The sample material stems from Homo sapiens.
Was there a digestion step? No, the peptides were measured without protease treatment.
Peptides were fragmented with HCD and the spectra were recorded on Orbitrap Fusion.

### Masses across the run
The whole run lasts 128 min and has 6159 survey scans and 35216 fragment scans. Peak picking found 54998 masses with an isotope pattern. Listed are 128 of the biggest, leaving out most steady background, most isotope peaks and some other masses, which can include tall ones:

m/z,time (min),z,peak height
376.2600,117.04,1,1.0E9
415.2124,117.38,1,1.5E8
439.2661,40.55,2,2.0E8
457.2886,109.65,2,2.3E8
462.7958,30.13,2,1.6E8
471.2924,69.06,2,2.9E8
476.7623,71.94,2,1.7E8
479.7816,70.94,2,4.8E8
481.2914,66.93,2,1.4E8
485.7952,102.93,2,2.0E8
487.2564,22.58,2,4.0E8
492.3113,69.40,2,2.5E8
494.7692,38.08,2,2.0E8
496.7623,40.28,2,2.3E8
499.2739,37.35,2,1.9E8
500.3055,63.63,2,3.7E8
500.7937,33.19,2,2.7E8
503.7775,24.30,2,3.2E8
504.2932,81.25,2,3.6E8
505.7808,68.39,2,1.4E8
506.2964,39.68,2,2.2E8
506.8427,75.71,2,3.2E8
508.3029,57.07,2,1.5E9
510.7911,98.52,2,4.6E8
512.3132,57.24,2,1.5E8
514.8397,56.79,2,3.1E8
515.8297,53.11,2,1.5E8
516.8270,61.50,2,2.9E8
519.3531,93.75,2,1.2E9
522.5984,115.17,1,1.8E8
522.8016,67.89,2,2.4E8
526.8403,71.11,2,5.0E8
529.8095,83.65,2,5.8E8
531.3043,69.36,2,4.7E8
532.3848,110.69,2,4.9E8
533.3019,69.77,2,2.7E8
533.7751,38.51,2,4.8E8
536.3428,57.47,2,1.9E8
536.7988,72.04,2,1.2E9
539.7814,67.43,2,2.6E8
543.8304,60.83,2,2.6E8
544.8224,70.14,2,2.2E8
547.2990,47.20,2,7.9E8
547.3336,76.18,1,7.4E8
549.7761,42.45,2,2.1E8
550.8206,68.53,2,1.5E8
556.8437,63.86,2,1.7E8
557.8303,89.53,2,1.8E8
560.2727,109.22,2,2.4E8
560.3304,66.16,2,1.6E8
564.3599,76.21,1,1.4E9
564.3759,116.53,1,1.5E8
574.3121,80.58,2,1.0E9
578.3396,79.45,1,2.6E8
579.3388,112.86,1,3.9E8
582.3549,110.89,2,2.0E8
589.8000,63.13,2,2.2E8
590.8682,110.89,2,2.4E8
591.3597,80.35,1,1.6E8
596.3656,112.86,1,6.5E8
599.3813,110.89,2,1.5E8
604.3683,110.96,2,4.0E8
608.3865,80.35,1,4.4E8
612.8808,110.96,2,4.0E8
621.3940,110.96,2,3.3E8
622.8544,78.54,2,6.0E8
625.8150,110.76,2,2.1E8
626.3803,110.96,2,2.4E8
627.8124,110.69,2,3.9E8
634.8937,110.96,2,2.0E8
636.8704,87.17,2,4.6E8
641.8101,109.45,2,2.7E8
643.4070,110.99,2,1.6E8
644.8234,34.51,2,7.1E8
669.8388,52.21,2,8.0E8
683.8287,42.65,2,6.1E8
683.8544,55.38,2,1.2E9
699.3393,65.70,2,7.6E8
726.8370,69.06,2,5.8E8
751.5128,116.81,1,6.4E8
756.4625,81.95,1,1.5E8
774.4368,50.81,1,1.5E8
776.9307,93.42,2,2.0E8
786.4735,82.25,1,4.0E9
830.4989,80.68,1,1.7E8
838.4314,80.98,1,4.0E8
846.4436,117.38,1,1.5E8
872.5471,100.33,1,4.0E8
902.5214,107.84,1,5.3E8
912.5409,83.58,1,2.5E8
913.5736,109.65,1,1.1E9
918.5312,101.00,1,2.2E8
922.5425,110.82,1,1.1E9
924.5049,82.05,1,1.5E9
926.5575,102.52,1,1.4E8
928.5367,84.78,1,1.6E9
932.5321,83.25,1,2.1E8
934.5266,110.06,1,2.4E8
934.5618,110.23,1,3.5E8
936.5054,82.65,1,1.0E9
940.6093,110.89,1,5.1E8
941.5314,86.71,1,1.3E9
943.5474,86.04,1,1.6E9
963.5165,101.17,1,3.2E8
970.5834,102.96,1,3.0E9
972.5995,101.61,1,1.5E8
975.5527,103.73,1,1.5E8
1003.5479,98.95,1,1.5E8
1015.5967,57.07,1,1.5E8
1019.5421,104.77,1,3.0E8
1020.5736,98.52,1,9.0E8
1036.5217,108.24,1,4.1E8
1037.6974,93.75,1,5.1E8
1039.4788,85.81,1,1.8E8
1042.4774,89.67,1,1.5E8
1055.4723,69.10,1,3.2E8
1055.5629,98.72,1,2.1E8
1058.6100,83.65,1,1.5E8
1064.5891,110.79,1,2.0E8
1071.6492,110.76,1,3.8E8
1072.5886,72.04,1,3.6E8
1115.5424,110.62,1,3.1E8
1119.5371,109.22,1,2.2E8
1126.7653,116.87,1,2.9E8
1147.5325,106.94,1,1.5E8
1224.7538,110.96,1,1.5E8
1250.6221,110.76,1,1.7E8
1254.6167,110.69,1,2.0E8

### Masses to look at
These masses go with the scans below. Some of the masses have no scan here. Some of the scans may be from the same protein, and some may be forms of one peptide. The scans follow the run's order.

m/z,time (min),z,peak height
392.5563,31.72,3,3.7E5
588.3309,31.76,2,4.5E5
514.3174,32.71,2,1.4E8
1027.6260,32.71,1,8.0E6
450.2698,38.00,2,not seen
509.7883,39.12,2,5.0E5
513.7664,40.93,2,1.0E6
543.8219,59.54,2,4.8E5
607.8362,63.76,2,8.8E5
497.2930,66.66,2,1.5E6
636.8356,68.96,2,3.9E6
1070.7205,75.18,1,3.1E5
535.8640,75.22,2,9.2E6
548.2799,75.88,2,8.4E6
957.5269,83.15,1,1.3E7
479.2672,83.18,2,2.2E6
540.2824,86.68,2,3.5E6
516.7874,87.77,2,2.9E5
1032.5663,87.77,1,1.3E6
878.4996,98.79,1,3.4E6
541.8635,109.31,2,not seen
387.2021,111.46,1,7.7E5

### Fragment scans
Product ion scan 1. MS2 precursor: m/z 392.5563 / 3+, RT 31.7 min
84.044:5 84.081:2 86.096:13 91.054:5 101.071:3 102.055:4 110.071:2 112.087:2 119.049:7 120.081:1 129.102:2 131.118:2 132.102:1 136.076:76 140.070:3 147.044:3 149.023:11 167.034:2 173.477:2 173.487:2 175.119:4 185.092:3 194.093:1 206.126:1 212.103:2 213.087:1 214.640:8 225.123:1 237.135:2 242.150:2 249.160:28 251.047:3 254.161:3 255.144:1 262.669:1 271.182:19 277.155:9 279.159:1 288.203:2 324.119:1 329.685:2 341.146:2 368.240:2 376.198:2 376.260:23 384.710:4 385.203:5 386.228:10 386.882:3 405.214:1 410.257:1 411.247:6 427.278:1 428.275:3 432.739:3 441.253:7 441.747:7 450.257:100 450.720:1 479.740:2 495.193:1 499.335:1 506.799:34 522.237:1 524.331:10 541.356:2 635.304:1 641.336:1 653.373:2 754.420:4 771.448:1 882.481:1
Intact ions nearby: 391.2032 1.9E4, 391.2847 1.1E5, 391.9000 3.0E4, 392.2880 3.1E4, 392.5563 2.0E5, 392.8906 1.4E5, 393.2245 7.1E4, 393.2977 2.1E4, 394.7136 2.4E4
Labelled peaks: {"132.102": "y1", "288.203": "y2", "541.356": "y4", "271.182": "y4++", "771.448": "y6", "386.228": "y6++", "450.257": "y7++", "506.799": "y8++", "277.155": "b2", "405.214": "b3", "635.304": "b5", "427.278": "y3-NH3", "524.331": "y4-NH3", "262.669": "y4-NH3++", "653.373": "y5-NH3", "754.420": "y6-NH3", "882.481": "y7-NH3", "441.253": "y7-H2O++", "441.747": "y7-NH3++", "249.160": "a2", "386.882": "precursor-NH3+++", "242.150": "internal LQ", "254.161": "internal PR", "84.044": "imm E-H2O", "86.096": "imm L/I", "101.071": "imm Q", "102.055": "imm E", "112.087": "imm R-NH3", "136.076": "imm Y"}
Sequence: YLQTEPRRI (99%)

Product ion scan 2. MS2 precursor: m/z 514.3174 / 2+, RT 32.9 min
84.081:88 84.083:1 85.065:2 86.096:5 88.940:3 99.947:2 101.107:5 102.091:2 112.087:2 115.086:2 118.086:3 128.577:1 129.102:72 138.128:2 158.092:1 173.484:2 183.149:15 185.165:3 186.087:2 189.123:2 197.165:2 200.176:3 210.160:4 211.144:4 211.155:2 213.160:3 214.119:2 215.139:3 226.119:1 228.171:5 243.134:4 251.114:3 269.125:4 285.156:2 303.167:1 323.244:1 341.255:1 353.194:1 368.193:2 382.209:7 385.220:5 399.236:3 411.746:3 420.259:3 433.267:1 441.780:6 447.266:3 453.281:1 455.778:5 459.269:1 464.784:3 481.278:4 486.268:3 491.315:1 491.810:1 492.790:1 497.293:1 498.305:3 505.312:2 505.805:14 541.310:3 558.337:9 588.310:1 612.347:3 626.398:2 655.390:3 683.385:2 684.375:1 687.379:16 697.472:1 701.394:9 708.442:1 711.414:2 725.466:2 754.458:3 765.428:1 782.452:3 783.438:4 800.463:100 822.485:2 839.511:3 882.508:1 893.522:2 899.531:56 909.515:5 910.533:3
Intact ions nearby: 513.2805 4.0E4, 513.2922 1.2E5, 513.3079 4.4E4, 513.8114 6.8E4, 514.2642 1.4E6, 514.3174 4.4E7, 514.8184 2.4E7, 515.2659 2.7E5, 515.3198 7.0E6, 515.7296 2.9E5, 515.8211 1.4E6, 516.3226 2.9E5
Labelled peaks: {"118.086": "y1", "189.123": "y2", "303.167": "y3", "558.337": "y5", "687.379": "y6", "800.463": "y7", "899.531": "y8", "228.171": "b2", "341.255": "b3", "626.398": "b5", "725.466": "b6", "839.511": "b7", "420.259": "b7++", "455.778": "b8++", "285.156": "y3-H2O", "541.310": "y5-NH3", "782.452": "y7-H2O", "783.438": "y7-NH3", "882.508": "y8-NH3", "210.160": "b2-H2O", "211.144": "b2-NH3", "323.244": "b3-H2O", "708.442": "b6-NH3", "822.485": "b7-NH3", "411.746": "b7-NH3++", "893.522": "b8-NH3", "447.266": "b8-NH3++", "101.107": "a1", "200.176": "a2", "697.472": "a6", "505.312": "precursor-H2O++", "505.805": "precursor-NH3++", "158.092": "internal NA-CO", "185.165": "internal VL-CO", "186.087": "internal NA", "213.160": "internal VL", "214.119": "internal VN", "215.139": "internal LE-CO", "243.134": "internal LE", "385.220": "internal ERV", "399.236": "internal LER", "498.305": "internal VLER", "84.081": "imm K-NH3", "86.096": "imm L/I", "112.087": "imm R-NH3"}
Sequence: KVLERVNAV (99%)

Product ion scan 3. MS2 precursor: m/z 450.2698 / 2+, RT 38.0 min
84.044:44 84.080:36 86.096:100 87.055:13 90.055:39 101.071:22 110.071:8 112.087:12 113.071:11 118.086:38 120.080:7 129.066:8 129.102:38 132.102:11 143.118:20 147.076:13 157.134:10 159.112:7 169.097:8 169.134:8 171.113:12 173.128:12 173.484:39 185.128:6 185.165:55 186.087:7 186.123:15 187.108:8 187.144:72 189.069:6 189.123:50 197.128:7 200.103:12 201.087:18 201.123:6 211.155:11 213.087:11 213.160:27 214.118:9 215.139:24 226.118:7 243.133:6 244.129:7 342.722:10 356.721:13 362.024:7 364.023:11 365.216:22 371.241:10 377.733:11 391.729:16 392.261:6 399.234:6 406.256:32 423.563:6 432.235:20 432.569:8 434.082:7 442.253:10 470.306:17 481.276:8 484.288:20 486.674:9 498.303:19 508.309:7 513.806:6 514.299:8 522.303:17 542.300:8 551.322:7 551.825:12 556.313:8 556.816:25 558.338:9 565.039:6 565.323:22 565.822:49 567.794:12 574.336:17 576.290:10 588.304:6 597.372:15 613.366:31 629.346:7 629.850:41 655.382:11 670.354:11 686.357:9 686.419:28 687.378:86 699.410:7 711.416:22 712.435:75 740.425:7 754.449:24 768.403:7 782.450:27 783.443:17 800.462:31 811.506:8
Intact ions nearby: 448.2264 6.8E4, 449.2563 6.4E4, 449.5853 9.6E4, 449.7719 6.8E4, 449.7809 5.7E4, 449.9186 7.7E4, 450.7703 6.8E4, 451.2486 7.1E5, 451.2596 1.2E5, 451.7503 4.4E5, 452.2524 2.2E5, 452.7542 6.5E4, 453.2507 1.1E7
Relative to scan 2, the neutral mass is about 128.10 Da lighter. The peaks in common include that scan's y1, y2, y5, y6 and y7. Shifted by that mass, divided by the ion's charge: that scan's b3 to 213.160 (b2 here), b5 to 498.303 (b4 here), b6 to 597.372 (b5 here), b7 to 711.416 (b6 here), b8++ to 391.729 (b7++ here).
Labelled peaks: {"118.086": "y1", "189.123": "y2", "558.338": "y5", "687.378": "y6", "800.462": "y7", "213.160": "b2", "498.303": "b4", "597.372": "b5", "711.416": "b6", "782.450": "b7", "391.729": "b7++", "171.113": "y2-H2O", "670.354": "y6-NH3", "783.443": "y7-NH3", "481.276": "b4-NH3", "185.165": "a2", "470.306": "a4", "399.234": "internal LER", "84.044": "imm E-H2O", "86.096": "imm L/I", "87.055": "imm N", "112.087": "imm R-NH3"}
Sequence: VLERVNAV (99%)

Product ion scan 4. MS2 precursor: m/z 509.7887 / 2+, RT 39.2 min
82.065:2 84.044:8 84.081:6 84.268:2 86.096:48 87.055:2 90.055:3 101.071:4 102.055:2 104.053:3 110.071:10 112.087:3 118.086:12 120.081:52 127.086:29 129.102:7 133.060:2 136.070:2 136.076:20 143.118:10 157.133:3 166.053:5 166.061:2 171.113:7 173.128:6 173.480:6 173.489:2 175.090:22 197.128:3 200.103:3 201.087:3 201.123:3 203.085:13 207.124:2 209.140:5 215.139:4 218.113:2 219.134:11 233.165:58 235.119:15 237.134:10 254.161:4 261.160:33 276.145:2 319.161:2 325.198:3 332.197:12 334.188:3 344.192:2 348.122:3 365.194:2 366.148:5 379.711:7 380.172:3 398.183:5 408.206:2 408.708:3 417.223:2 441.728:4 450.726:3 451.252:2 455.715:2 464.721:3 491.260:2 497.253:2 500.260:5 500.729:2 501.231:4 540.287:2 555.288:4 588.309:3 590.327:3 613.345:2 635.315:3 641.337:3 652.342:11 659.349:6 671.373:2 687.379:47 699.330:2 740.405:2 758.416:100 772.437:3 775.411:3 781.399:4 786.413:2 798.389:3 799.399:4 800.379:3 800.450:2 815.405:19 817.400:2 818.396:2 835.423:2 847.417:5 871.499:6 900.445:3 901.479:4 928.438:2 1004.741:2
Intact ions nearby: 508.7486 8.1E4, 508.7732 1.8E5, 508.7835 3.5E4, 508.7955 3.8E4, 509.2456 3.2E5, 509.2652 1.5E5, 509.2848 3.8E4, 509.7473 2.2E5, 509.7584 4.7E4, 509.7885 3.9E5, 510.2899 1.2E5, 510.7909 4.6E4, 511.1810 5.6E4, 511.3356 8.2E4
Labelled peaks: {"118.086": "y1", "219.134": "y2", "590.327": "y5", "687.379": "y6", "344.192": "y6++", "758.416": "y7", "379.711": "y7++", "871.499": "y8", "261.160": "b2", "332.197": "b3", "451.252": "b8++", "201.123": "y2-H2O", "740.405": "y7-H2O", "233.165": "a2", "254.161": "internal PR", "325.198": "internal APR", "84.044": "imm Q-NH3", "86.096": "imm L/I", "101.071": "imm Q", "112.087": "imm R-NH3", "120.081": "imm F"}
Sequence: FIAPRQSTV (99%)
Probably mixed in: AMYPHVTQA/2 at m/z 509.24, with y1 90.055, b2 203.085, y2 218.113, y3 319.161, b3 366.148, y5 555.288, y6 652.342, b6 699.330, b7 800.379, y7 815.405, b8 928.438

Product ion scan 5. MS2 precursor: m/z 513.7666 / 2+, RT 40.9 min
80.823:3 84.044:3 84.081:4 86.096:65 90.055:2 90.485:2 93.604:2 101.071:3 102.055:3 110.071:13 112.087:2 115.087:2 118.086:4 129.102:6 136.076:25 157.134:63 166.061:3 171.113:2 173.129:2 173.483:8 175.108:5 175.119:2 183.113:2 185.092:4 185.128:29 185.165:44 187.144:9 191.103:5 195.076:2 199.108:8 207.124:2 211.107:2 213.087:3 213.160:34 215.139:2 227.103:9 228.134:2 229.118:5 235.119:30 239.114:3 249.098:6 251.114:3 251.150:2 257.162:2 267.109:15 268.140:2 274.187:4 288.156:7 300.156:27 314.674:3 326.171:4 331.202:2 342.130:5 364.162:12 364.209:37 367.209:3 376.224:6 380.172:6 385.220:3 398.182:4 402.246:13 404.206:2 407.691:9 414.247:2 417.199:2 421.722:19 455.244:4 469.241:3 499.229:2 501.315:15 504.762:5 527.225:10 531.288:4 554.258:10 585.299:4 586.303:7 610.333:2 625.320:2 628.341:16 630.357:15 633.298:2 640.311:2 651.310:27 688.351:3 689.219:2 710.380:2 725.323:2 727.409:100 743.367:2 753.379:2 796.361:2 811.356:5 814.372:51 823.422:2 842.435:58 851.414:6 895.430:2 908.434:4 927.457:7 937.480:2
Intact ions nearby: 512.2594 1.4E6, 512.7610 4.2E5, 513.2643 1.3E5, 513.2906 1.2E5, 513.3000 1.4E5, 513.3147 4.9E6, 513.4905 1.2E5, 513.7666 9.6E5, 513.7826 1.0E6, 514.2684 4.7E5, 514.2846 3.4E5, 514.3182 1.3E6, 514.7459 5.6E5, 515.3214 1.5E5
Labelled peaks: {"90.055": "y1", "191.103": "y2", "288.156": "y3", "417.199": "y4", "554.258": "y5", "651.310": "y6", "814.372": "y7", "407.691": "y7++", "927.457": "y8", "213.160": "b2", "376.224": "b3", "610.333": "b5", "937.480": "b8", "469.241": "b8++", "633.298": "y6-H2O", "796.361": "y7-H2O", "185.165": "a2", "504.762": "precursor-H2O++", "364.162": "internal PHE", "398.182": "internal YPH", "527.225": "internal YPHE", "84.044": "imm E-H2O", "86.096": "imm L/I", "102.055": "imm E", "110.071": "imm H", "136.076": "imm Y"}
Sequence: VLYPHEPTA (99%)
Probably mixed in: AIDPEVQRV/2 at m/z 513.78, with y1 118.086, b2 185.128, y2 274.187, b3 300.156, y3 402.246, y4 501.315, b6 625.320, y5 630.357, y6 727.409, b7 753.379, y7 842.435

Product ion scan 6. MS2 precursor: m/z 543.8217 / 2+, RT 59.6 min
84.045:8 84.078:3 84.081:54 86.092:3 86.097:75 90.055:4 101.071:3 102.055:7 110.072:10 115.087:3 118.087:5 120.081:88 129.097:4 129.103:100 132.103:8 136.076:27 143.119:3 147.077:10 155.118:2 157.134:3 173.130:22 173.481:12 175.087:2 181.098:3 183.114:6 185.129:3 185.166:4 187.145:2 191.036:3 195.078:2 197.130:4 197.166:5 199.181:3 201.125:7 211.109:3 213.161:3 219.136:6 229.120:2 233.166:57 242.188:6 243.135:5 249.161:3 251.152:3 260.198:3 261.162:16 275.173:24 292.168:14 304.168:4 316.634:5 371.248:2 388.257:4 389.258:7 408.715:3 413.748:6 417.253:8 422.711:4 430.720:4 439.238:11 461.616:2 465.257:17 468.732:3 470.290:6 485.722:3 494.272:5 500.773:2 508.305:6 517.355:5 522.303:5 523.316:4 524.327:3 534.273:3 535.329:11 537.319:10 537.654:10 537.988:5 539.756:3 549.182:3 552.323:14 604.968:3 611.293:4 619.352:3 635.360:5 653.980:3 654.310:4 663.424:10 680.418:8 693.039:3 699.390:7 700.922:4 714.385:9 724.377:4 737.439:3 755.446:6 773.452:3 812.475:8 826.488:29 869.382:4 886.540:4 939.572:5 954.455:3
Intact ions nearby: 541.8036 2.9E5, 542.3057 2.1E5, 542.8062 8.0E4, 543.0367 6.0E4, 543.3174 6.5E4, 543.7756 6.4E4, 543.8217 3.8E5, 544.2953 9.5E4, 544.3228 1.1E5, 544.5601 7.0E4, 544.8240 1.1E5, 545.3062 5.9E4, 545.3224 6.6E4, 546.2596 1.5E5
Labelled peaks: {"90.055": "y1", "147.077": "y2", "275.173": "y3", "388.257": "y4", "535.329": "y5", "663.424": "y6", "826.488": "y7", "413.748": "y7++", "939.572": "y8", "470.290": "y8++", "261.162": "b2", "552.323": "b4", "699.390": "b5", "812.475": "b6", "233.166": "a2", "524.327": "a4", "242.188": "internal IK", "292.168": "internal YK", "389.258": "internal KFI", "439.238": "internal YKF", "517.355": "internal KFIK", "84.081": "imm K-NH3", "86.097": "imm L/I", "120.081": "imm F", "136.076": "imm Y"}
Sequence: FLYKFIKGA (99%)

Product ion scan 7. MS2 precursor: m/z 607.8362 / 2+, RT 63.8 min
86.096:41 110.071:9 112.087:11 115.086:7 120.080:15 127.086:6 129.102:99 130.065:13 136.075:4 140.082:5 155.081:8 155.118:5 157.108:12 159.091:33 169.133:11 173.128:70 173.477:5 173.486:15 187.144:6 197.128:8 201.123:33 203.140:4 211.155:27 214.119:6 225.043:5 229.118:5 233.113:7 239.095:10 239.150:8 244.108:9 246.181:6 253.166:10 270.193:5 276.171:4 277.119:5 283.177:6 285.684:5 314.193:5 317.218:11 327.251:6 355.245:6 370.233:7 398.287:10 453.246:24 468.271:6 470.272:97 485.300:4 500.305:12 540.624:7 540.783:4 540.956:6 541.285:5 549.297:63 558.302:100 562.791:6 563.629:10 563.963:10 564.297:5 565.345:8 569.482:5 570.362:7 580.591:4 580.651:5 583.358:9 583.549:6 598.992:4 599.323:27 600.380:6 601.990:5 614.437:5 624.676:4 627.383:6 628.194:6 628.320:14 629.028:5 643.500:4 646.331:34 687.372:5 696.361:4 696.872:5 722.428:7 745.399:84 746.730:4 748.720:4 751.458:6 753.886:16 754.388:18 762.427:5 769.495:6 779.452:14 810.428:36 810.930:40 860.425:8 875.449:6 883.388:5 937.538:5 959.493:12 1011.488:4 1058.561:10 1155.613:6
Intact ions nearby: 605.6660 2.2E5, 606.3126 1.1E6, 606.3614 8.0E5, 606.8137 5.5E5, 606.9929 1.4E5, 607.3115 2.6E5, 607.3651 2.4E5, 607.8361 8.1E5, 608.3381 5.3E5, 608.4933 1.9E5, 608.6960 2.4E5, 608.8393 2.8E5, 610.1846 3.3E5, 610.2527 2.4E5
Labelled peaks: {"233.113": "y2", "745.399": "y6", "860.425": "y7", "959.493": "y8", "1058.561": "y9", "355.245": "b3", "470.272": "b4", "583.358": "b5", "370.233": "b6++", "549.297": "b9++", "239.150": "b2-NH3", "453.246": "b4-NH3", "565.345": "b5-H2O", "283.177": "b5-H2O++", "722.428": "b6-NH3", "779.452": "b7-NH3", "540.783": "b9-NH3++", "327.251": "a3", "599.323": "precursor-NH3++", "86.096": "imm L/I", "112.087": "imm R-NH3", "159.091": "imm W", "541.285": "b9-NH3++ M+1"}
Sequence: RVVDIRGWDV (99%)

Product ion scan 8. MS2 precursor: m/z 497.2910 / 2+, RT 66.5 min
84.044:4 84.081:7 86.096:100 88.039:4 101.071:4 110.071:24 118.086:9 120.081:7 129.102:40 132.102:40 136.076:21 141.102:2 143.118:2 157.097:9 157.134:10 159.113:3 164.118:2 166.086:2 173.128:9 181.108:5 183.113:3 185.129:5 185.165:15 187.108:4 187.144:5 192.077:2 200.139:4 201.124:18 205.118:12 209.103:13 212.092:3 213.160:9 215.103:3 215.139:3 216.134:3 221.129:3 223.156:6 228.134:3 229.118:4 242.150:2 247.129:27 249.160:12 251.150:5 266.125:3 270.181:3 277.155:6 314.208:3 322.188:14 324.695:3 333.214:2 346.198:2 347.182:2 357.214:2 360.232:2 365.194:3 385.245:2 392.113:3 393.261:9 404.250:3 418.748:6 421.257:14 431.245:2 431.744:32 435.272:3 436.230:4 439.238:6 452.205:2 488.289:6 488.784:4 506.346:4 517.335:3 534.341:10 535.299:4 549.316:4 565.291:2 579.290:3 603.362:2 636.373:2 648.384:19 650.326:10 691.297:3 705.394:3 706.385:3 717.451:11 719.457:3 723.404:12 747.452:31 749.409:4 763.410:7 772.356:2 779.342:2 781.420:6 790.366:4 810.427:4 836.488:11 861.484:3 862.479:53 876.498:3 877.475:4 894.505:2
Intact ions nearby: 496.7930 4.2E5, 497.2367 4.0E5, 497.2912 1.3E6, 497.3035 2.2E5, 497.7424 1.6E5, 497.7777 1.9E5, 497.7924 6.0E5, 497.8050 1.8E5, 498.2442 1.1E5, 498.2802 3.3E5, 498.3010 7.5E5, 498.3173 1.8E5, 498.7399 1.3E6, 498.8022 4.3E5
Labelled peaks: {"132.102": "y1", "247.129": "y2", "346.198": "y3", "781.420": "y7", "894.505": "y8", "213.160": "b2", "421.257": "b4", "534.341": "b5", "648.384": "b6", "324.695": "b6++", "747.452": "b7", "862.479": "b8", "431.744": "b8++", "229.118": "y2-H2O", "347.182": "y6-NH3++", "763.410": "y7-H2O", "876.498": "y8-H2O", "877.475": "y8-NH3", "439.238": "y8-NH3++", "185.165": "a2", "393.261": "a4", "506.346": "a5", "719.457": "a7", "488.289": "precursor-H2O++", "157.134": "internal LA-CO", "181.108": "internal AH-CO", "185.129": "internal LA", "187.108": "internal VD-CO", "200.139": "internal IN-CO", "209.103": "internal AH", "215.103": "internal VD", "223.156": "internal HI-CO", "228.134": "internal IN", "251.150": "internal HI", "322.188": "internal LAH", "365.194": "internal HIN", "435.272": "internal LAHI", "436.230": "internal AHIN", "86.096": "imm L/I", "88.039": "imm D", "110.071": "imm H"}
Sequence: VLAHINVDI (99%)
Probably mixed in: GVISKTFQL/2 at m/z 496.79, with b2 157.097, b3 270.181, b4 357.214, y5 636.373, y6 723.404, y7 836.488, b8 861.484

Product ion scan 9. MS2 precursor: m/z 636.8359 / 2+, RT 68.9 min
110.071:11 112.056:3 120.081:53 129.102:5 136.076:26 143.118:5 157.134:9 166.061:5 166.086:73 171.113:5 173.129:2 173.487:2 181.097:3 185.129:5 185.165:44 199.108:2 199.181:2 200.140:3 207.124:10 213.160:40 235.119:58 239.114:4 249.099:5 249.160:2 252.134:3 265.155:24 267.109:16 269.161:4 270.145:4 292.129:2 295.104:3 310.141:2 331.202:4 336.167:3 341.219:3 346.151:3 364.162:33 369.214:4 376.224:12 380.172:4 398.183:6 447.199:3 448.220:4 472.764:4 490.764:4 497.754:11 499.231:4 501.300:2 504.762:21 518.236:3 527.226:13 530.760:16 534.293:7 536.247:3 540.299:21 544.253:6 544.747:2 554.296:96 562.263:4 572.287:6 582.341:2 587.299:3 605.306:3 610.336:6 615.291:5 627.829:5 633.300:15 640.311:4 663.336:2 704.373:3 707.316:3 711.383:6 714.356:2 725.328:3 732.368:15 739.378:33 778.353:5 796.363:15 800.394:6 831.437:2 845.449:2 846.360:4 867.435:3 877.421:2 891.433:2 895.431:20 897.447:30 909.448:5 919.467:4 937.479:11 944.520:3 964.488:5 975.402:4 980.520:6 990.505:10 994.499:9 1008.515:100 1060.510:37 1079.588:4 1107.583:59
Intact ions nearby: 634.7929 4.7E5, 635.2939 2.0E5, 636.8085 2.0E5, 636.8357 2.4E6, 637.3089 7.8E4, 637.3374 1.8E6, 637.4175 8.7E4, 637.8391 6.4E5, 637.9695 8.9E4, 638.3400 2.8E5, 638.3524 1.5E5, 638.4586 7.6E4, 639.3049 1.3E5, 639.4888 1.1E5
Against scan 5, the neutral mass is about 246.14 Da heavier. Shared peaks include scan 5's b2, b3, b5 and b8. Moved by the same mass: scan 5's y3 to 534.293 (y5 here), y4 to 663.336 (y6 here), y5 to 800.394 (y7 here), y6 to 897.447 (y8 here), y7 to 1060.510 (y9 here).
Labelled peaks: {"166.086": "y1", "265.155": "y2", "534.293": "y5", "663.336": "y6", "800.394": "y7", "897.447": "y8", "1060.510": "y9", "530.760": "y9++", "587.299": "y10++", "213.160": "b2", "376.224": "b3", "610.336": "b5", "739.378": "b6", "937.479": "b8", "1008.515": "b9", "504.762": "b9++", "1107.583": "b10", "554.296": "b10++", "919.467": "b8-H2O", "990.505": "b9-H2O", "185.165": "a2", "582.341": "a5", "711.383": "a6", "980.520": "a9", "1079.588": "a10", "627.829": "precursor-H2O++", "143.118": "internal AV-CO", "171.113": "internal AV", "181.097": "internal PT-H2O", "199.108": "internal PT", "207.124": "internal PH-CO", "235.119": "internal PH", "239.114": "internal HE-CO", "249.099": "internal HE-H2O", "252.134": "internal PTA-H2O", "267.109": "internal HE", "270.145": "internal PTA", "346.151": "internal PHE-H2O", "364.162": "internal PHE", "369.214": "internal PTAV", "398.183": "internal YPH", "527.226": "internal YPHE", "562.263": "internal PHEPT", "633.300": "internal PHEPTA", "110.071": "imm H", "120.081": "imm F", "136.076": "imm Y"}
Sequence: VLYPHEPTAVF (99%)

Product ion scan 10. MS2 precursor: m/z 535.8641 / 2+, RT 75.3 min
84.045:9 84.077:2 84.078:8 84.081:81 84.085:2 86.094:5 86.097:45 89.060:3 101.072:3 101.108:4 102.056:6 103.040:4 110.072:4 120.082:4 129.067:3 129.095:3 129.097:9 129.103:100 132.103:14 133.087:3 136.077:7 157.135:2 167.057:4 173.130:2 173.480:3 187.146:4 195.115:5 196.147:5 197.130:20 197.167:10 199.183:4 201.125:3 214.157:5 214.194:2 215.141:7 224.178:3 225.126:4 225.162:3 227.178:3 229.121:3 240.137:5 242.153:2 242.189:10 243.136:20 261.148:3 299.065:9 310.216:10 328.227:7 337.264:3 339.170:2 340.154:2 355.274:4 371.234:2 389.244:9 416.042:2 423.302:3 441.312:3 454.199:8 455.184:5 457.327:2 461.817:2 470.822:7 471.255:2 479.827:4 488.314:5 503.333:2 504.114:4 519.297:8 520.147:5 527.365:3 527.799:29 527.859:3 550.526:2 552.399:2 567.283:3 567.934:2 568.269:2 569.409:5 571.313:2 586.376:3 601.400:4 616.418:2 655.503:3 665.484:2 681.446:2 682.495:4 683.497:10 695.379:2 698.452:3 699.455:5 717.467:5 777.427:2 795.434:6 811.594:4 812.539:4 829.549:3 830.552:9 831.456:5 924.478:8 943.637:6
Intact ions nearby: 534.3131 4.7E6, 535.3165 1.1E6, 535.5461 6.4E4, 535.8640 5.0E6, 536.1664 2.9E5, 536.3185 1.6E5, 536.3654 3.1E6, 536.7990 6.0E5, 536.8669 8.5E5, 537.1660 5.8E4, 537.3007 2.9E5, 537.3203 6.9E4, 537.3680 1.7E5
Labelled peaks: {"132.103": "y1", "261.148": "y2", "389.244": "y3", "829.549": "y7", "242.189": "b2", "355.274": "b3", "569.409": "b5", "682.495": "b6", "243.136": "y2-H2O", "371.234": "y3-H2O", "698.452": "y6-H2O", "224.178": "b2-H2O", "225.162": "b2-NH3", "337.264": "b3-H2O", "101.108": "a1", "214.194": "a2", "84.045": "imm E-H2O", "84.081": "imm K-NH3", "86.097": "imm L/I", "102.056": "imm E"}
Sequence: KLLTLIKEL (99%)

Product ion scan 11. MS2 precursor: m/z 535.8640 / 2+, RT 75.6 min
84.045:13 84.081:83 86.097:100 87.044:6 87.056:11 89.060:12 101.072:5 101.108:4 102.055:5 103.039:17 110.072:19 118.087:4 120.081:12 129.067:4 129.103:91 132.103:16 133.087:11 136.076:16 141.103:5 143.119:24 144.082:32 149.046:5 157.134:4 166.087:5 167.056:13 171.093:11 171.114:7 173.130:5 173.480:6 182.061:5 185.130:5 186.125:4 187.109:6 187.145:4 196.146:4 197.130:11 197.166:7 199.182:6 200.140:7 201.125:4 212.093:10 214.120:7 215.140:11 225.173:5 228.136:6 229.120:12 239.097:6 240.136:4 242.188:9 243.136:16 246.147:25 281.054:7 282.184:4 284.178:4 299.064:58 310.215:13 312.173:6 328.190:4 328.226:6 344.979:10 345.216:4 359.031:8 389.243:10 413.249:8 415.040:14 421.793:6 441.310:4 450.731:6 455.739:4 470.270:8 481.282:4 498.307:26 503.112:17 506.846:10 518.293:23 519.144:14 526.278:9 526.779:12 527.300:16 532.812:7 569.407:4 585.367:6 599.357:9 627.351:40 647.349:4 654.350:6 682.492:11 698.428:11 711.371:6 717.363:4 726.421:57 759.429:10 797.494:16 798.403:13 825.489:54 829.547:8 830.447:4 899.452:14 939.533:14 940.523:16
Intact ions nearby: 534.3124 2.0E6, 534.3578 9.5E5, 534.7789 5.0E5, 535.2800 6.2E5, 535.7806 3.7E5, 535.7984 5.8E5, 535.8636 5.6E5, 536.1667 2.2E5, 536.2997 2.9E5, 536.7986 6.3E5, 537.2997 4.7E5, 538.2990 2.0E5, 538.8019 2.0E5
The same precursor as scan 10 and at about the same time. Recurring here: scan 10's b2, b5, b6, y1, y3 and y7.
Labelled peaks: {"132.103": "y1", "389.243": "y3", "829.547": "y7", "242.188": "b2", "569.407": "b5", "682.492": "b6", "243.136": "y2-H2O", "101.108": "a1", "84.045": "imm E-H2O", "84.081": "imm K-NH3", "86.097": "imm L/I", "102.055": "imm E"}
Sequence: KLLTLIKEL (90%)

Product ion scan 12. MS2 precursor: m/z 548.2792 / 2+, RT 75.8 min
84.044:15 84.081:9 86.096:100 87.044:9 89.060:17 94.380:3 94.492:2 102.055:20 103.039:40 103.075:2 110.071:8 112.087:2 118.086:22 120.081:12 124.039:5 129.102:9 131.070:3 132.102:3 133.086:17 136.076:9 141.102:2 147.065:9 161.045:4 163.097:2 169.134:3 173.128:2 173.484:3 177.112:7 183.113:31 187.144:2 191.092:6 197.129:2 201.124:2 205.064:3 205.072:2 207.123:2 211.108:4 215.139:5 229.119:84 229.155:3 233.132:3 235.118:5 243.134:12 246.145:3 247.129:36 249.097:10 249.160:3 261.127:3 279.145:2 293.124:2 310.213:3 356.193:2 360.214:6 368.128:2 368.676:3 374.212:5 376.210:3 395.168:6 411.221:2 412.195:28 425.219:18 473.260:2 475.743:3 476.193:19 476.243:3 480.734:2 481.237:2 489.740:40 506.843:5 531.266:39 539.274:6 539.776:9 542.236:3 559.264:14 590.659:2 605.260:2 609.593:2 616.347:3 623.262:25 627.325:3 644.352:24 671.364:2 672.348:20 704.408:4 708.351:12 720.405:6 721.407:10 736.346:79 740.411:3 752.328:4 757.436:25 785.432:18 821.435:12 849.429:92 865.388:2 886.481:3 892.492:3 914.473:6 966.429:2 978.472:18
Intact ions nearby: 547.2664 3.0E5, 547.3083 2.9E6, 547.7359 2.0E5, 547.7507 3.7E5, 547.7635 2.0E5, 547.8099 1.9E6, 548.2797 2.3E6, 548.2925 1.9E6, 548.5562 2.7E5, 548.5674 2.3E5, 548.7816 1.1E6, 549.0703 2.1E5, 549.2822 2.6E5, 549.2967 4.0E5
Labelled peaks: {"118.086": "y1", "247.129": "y2", "360.214": "y3", "476.193": "b4", "623.262": "b5", "736.346": "b6", "368.676": "b6++", "849.429": "b7", "425.219": "b7++", "978.472": "b8", "489.740": "b8++", "229.119": "y2-H2O", "412.195": "b4-CH4SO", "559.264": "b5-CH4SO", "672.348": "b6-CH4SO", "785.432": "b7-CH4SO", "914.473": "b8-CH4SO", "480.734": "b8-H2O++", "708.351": "a6", "821.435": "a7", "539.274": "precursor-H2O++", "205.064": "internal M(ox)G", "215.139": "internal IE-CO", "243.134": "internal IE", "84.044": "imm E-H2O", "86.096": "imm L/I", "102.055": "imm E", "112.087": "imm R-NH3", "120.081": "imm F", "481.237": "b8-H2O++ M+1"}
Sequence: RM(ox)GDFLIEV (98%)

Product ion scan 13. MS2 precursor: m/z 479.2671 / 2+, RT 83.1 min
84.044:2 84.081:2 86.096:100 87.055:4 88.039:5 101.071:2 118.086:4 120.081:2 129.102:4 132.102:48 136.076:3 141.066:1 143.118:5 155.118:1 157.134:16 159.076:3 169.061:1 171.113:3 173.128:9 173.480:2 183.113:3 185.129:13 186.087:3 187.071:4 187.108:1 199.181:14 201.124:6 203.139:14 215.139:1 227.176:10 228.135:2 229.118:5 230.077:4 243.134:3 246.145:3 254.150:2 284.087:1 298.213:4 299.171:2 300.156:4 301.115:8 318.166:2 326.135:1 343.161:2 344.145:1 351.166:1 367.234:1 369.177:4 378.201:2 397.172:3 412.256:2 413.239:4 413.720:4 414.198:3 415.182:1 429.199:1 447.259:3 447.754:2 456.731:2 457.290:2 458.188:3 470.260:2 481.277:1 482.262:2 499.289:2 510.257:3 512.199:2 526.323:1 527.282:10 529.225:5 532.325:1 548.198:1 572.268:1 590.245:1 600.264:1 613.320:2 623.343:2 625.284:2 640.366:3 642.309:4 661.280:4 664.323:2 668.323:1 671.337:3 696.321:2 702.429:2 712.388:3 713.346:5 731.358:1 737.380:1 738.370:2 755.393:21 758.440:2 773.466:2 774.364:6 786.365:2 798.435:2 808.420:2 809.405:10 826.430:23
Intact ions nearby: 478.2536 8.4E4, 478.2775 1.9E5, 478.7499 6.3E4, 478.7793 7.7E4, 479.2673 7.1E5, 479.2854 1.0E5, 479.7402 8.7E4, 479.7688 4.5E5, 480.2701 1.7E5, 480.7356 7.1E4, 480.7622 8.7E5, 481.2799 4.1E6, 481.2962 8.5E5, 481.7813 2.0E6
Labelled peaks: {"132.102": "y1", "203.139": "y2", "318.166": "y3", "731.358": "y7", "227.176": "b2", "298.213": "b3", "412.256": "b4", "527.282": "b5", "640.366": "b6", "755.393": "b7", "826.430": "b8", "185.129": "y2-H2O", "300.156": "y3-H2O", "413.239": "y4-H2O", "642.309": "y6-H2O", "713.346": "y7-H2O", "510.257": "b5-NH3", "623.343": "b6-NH3", "737.380": "b7-H2O", "738.370": "b7-NH3", "808.420": "b8-H2O", "809.405": "b8-NH3", "199.181": "a2", "499.289": "a5", "798.435": "a8", "470.260": "precursor-H2O++", "159.076": "internal DA-CO", "186.087": "internal AN", "187.071": "internal DA", "201.124": "internal DL-CO", "229.118": "internal DL", "230.077": "internal ND", "299.171": "internal LAN", "301.115": "internal AND", "343.161": "internal NDL", "344.145": "internal DLD", "414.198": "internal LAND", "415.182": "internal DLDA", "458.188": "internal NDLD", "86.096": "imm L/I", "87.055": "imm N", "88.039": "imm D"}
Sequence: ILANDLDAL (99%)

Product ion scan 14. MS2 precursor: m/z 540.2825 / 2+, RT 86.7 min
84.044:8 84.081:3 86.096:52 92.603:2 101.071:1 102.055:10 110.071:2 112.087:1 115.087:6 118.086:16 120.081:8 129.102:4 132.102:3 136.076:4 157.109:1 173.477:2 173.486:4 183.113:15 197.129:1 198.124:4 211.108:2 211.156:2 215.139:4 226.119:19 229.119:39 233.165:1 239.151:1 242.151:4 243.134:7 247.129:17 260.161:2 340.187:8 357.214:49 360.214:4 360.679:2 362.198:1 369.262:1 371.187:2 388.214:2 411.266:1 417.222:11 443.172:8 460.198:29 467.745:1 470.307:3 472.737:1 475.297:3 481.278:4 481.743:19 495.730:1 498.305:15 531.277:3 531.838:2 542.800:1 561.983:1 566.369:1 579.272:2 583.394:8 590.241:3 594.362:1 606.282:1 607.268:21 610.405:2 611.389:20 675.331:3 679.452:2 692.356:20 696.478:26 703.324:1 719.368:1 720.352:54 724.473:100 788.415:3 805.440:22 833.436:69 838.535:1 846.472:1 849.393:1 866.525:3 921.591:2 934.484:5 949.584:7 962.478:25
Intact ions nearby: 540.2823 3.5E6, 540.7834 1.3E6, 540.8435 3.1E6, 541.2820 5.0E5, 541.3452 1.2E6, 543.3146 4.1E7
Compared with scan 12, the neutral mass is about 15.99 Da lighter. The peaks in common include scan 12's y1, y2 and y3. Moved by the same mass, divided by the ion's charge: scan 12's b4 to 460.198, b5 to 607.268, b6 to 720.352, b6++ to 360.679, b7 to 833.436.
Labelled peaks: {"118.086": "y1", "247.129": "y2", "360.214": "y3", "460.198": "b4", "607.268": "b5", "720.352": "b6", "360.679": "b6++", "833.436": "b7", "417.222": "b7++", "962.478": "b8", "481.743": "b8++", "229.119": "y2-H2O", "443.172": "b4-NH3", "590.241": "b5-NH3", "703.324": "b6-NH3", "472.737": "b8-H2O++", "579.272": "a5", "692.356": "a6", "805.440": "a7", "934.484": "a8", "531.277": "precursor-H2O++", "215.139": "internal IE-CO", "243.134": "internal IE", "84.044": "imm E-H2O", "86.096": "imm L/I", "102.055": "imm E", "112.087": "imm R-NH3", "120.081": "imm F"}
Sequence: RMGDFLIEV (99%)
Probably mixed in: RVLELIPQI/2 at m/z 540.84, with y1 132.102, y2 260.161, y3 357.214, b3 369.262, b4 498.305, b5 611.389, b6 724.473, b8 949.584

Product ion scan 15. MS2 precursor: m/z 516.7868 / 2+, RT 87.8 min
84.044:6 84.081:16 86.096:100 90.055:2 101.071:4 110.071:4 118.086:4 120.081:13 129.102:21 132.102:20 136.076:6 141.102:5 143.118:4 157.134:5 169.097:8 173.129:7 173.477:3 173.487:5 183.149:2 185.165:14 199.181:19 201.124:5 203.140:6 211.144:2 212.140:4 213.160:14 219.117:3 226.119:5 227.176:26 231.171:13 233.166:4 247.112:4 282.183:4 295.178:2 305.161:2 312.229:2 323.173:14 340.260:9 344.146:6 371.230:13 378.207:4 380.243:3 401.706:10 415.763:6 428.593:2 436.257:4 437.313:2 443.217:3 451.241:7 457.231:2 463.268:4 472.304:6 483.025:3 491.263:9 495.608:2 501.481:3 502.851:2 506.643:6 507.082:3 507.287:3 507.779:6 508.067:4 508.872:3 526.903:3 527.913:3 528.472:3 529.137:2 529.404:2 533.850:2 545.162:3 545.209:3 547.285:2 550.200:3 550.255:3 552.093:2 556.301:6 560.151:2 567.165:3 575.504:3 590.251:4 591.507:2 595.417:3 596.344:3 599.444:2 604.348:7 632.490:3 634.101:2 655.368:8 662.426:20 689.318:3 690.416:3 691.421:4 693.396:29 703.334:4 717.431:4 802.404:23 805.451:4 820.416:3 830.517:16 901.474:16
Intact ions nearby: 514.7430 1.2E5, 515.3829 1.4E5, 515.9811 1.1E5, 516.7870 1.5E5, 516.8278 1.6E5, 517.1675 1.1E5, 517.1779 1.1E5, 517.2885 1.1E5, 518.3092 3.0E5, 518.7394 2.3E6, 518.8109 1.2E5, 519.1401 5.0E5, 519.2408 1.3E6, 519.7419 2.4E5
Labelled peaks: {"132.102": "y1", "231.171": "y2", "378.207": "y3", "820.416": "y7", "213.160": "b2", "312.229": "b3", "556.301": "b5", "655.368": "b6", "802.404": "b7", "901.474": "b8", "703.334": "y6-H2O", "185.165": "a2", "507.779": "precursor-H2O++", "344.146": "internal VED", "443.217": "internal VEDV", "457.231": "internal LVED", "84.044": "imm E-H2O", "86.096": "imm L/I"}
Sequence: VLVEDVM(ox)VL (99%)

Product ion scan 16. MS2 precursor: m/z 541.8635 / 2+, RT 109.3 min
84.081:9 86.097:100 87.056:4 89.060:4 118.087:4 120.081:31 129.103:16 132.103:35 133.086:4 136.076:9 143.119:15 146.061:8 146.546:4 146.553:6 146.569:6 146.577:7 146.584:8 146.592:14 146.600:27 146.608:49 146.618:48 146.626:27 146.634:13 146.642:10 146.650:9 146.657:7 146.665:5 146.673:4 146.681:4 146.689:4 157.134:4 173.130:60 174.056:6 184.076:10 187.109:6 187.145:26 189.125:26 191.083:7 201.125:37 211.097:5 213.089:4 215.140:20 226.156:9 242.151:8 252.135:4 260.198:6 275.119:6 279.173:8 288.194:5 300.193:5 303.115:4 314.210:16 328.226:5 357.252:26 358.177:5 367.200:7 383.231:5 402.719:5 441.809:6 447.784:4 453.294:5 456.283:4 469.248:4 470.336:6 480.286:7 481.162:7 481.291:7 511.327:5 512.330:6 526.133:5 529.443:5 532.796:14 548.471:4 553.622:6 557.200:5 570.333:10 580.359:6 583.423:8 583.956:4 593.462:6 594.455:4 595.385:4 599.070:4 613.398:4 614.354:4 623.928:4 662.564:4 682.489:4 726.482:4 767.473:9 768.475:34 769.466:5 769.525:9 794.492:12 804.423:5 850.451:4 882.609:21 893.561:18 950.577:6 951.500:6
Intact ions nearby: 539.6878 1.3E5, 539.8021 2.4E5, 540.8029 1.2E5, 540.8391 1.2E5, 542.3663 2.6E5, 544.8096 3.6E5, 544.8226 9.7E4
Labelled peaks: {"132.103": "y1", "260.198": "y2", "357.252": "y3", "470.336": "y4", "583.423": "y5", "682.489": "y6", "769.525": "y7", "882.609": "y8", "441.809": "y8++", "201.125": "b2", "314.210": "b3", "613.398": "b6", "726.482": "b7", "383.231": "b4-H2O", "595.385": "b6-H2O", "173.130": "a2", "300.193": "internal LSV", "84.081": "imm K-NH3", "86.097": "imm L/I"}
Sequence: SLLSVLLPKL (99%)

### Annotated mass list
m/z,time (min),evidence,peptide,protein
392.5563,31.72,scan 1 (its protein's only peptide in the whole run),YLQTEPRRI,KLF7 (rests on one peptide)
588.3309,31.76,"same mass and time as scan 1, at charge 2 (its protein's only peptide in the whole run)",YLQTEPRRI,KLF7 (rests on one peptide)
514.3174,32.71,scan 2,KVLERVNAV,PSME2
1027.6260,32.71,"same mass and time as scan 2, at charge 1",KVLERVNAV,PSME2
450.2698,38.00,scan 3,VLERVNAV,PSME2
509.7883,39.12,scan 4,FIAPRQSTV,POMK
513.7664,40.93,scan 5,VLYPHEPTA,DONSON
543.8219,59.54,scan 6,FLYKFIKGA,MSH6
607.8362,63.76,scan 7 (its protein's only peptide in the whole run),RVVDIRGWDV,MIB2 (rests on one peptide)
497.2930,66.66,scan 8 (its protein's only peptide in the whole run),VLAHINVDI,KDM5A (rests on one peptide)
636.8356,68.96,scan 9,VLYPHEPTAVF,DONSON
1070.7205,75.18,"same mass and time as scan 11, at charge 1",KLLTLIKEL,MSH6
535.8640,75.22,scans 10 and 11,KLLTLIKEL,MSH6
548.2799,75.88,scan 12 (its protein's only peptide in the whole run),RM(ox)GDFLIEV,SHANK1 (rests on one peptide)
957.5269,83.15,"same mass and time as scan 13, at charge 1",ILANDLDAL,POMK
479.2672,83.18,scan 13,ILANDLDAL,POMK
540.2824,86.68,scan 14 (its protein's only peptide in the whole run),RMGDFLIEV,SHANK1 (rests on one peptide)
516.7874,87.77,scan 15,VLVEDVM(ox)VL,SYNE2
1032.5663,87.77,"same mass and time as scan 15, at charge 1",VLVEDVM(ox)VL,SYNE2
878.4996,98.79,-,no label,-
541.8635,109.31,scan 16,SLLSVLLPKL,ORMDL2
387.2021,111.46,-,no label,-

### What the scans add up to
- Scans 2 and 3: 2 peptides of Proteasome activator complex subunit 2 (PSME2, Q9UL46). These scans cover residues 145-153 of its 239 residues.
- Scans 4 and 13: 2 peptides of Protein O-mannose kinase (POMK, Q9H5K3). These scans cover residues 42-50 and 223-231 of its 350 residues.
- Scans 5 and 9: 2 peptides of Protein downstream neighbor of Son (DONSON, Q9NYP3). These scans cover residues 499-509 of its 566 residues.
- Scans 6, 10 and 11: 2 peptides of DNA mismatch repair protein Msh6 (MSH6, P52701). These scans cover residues 1285-1293 and 1352-1360 of its 1360 residues.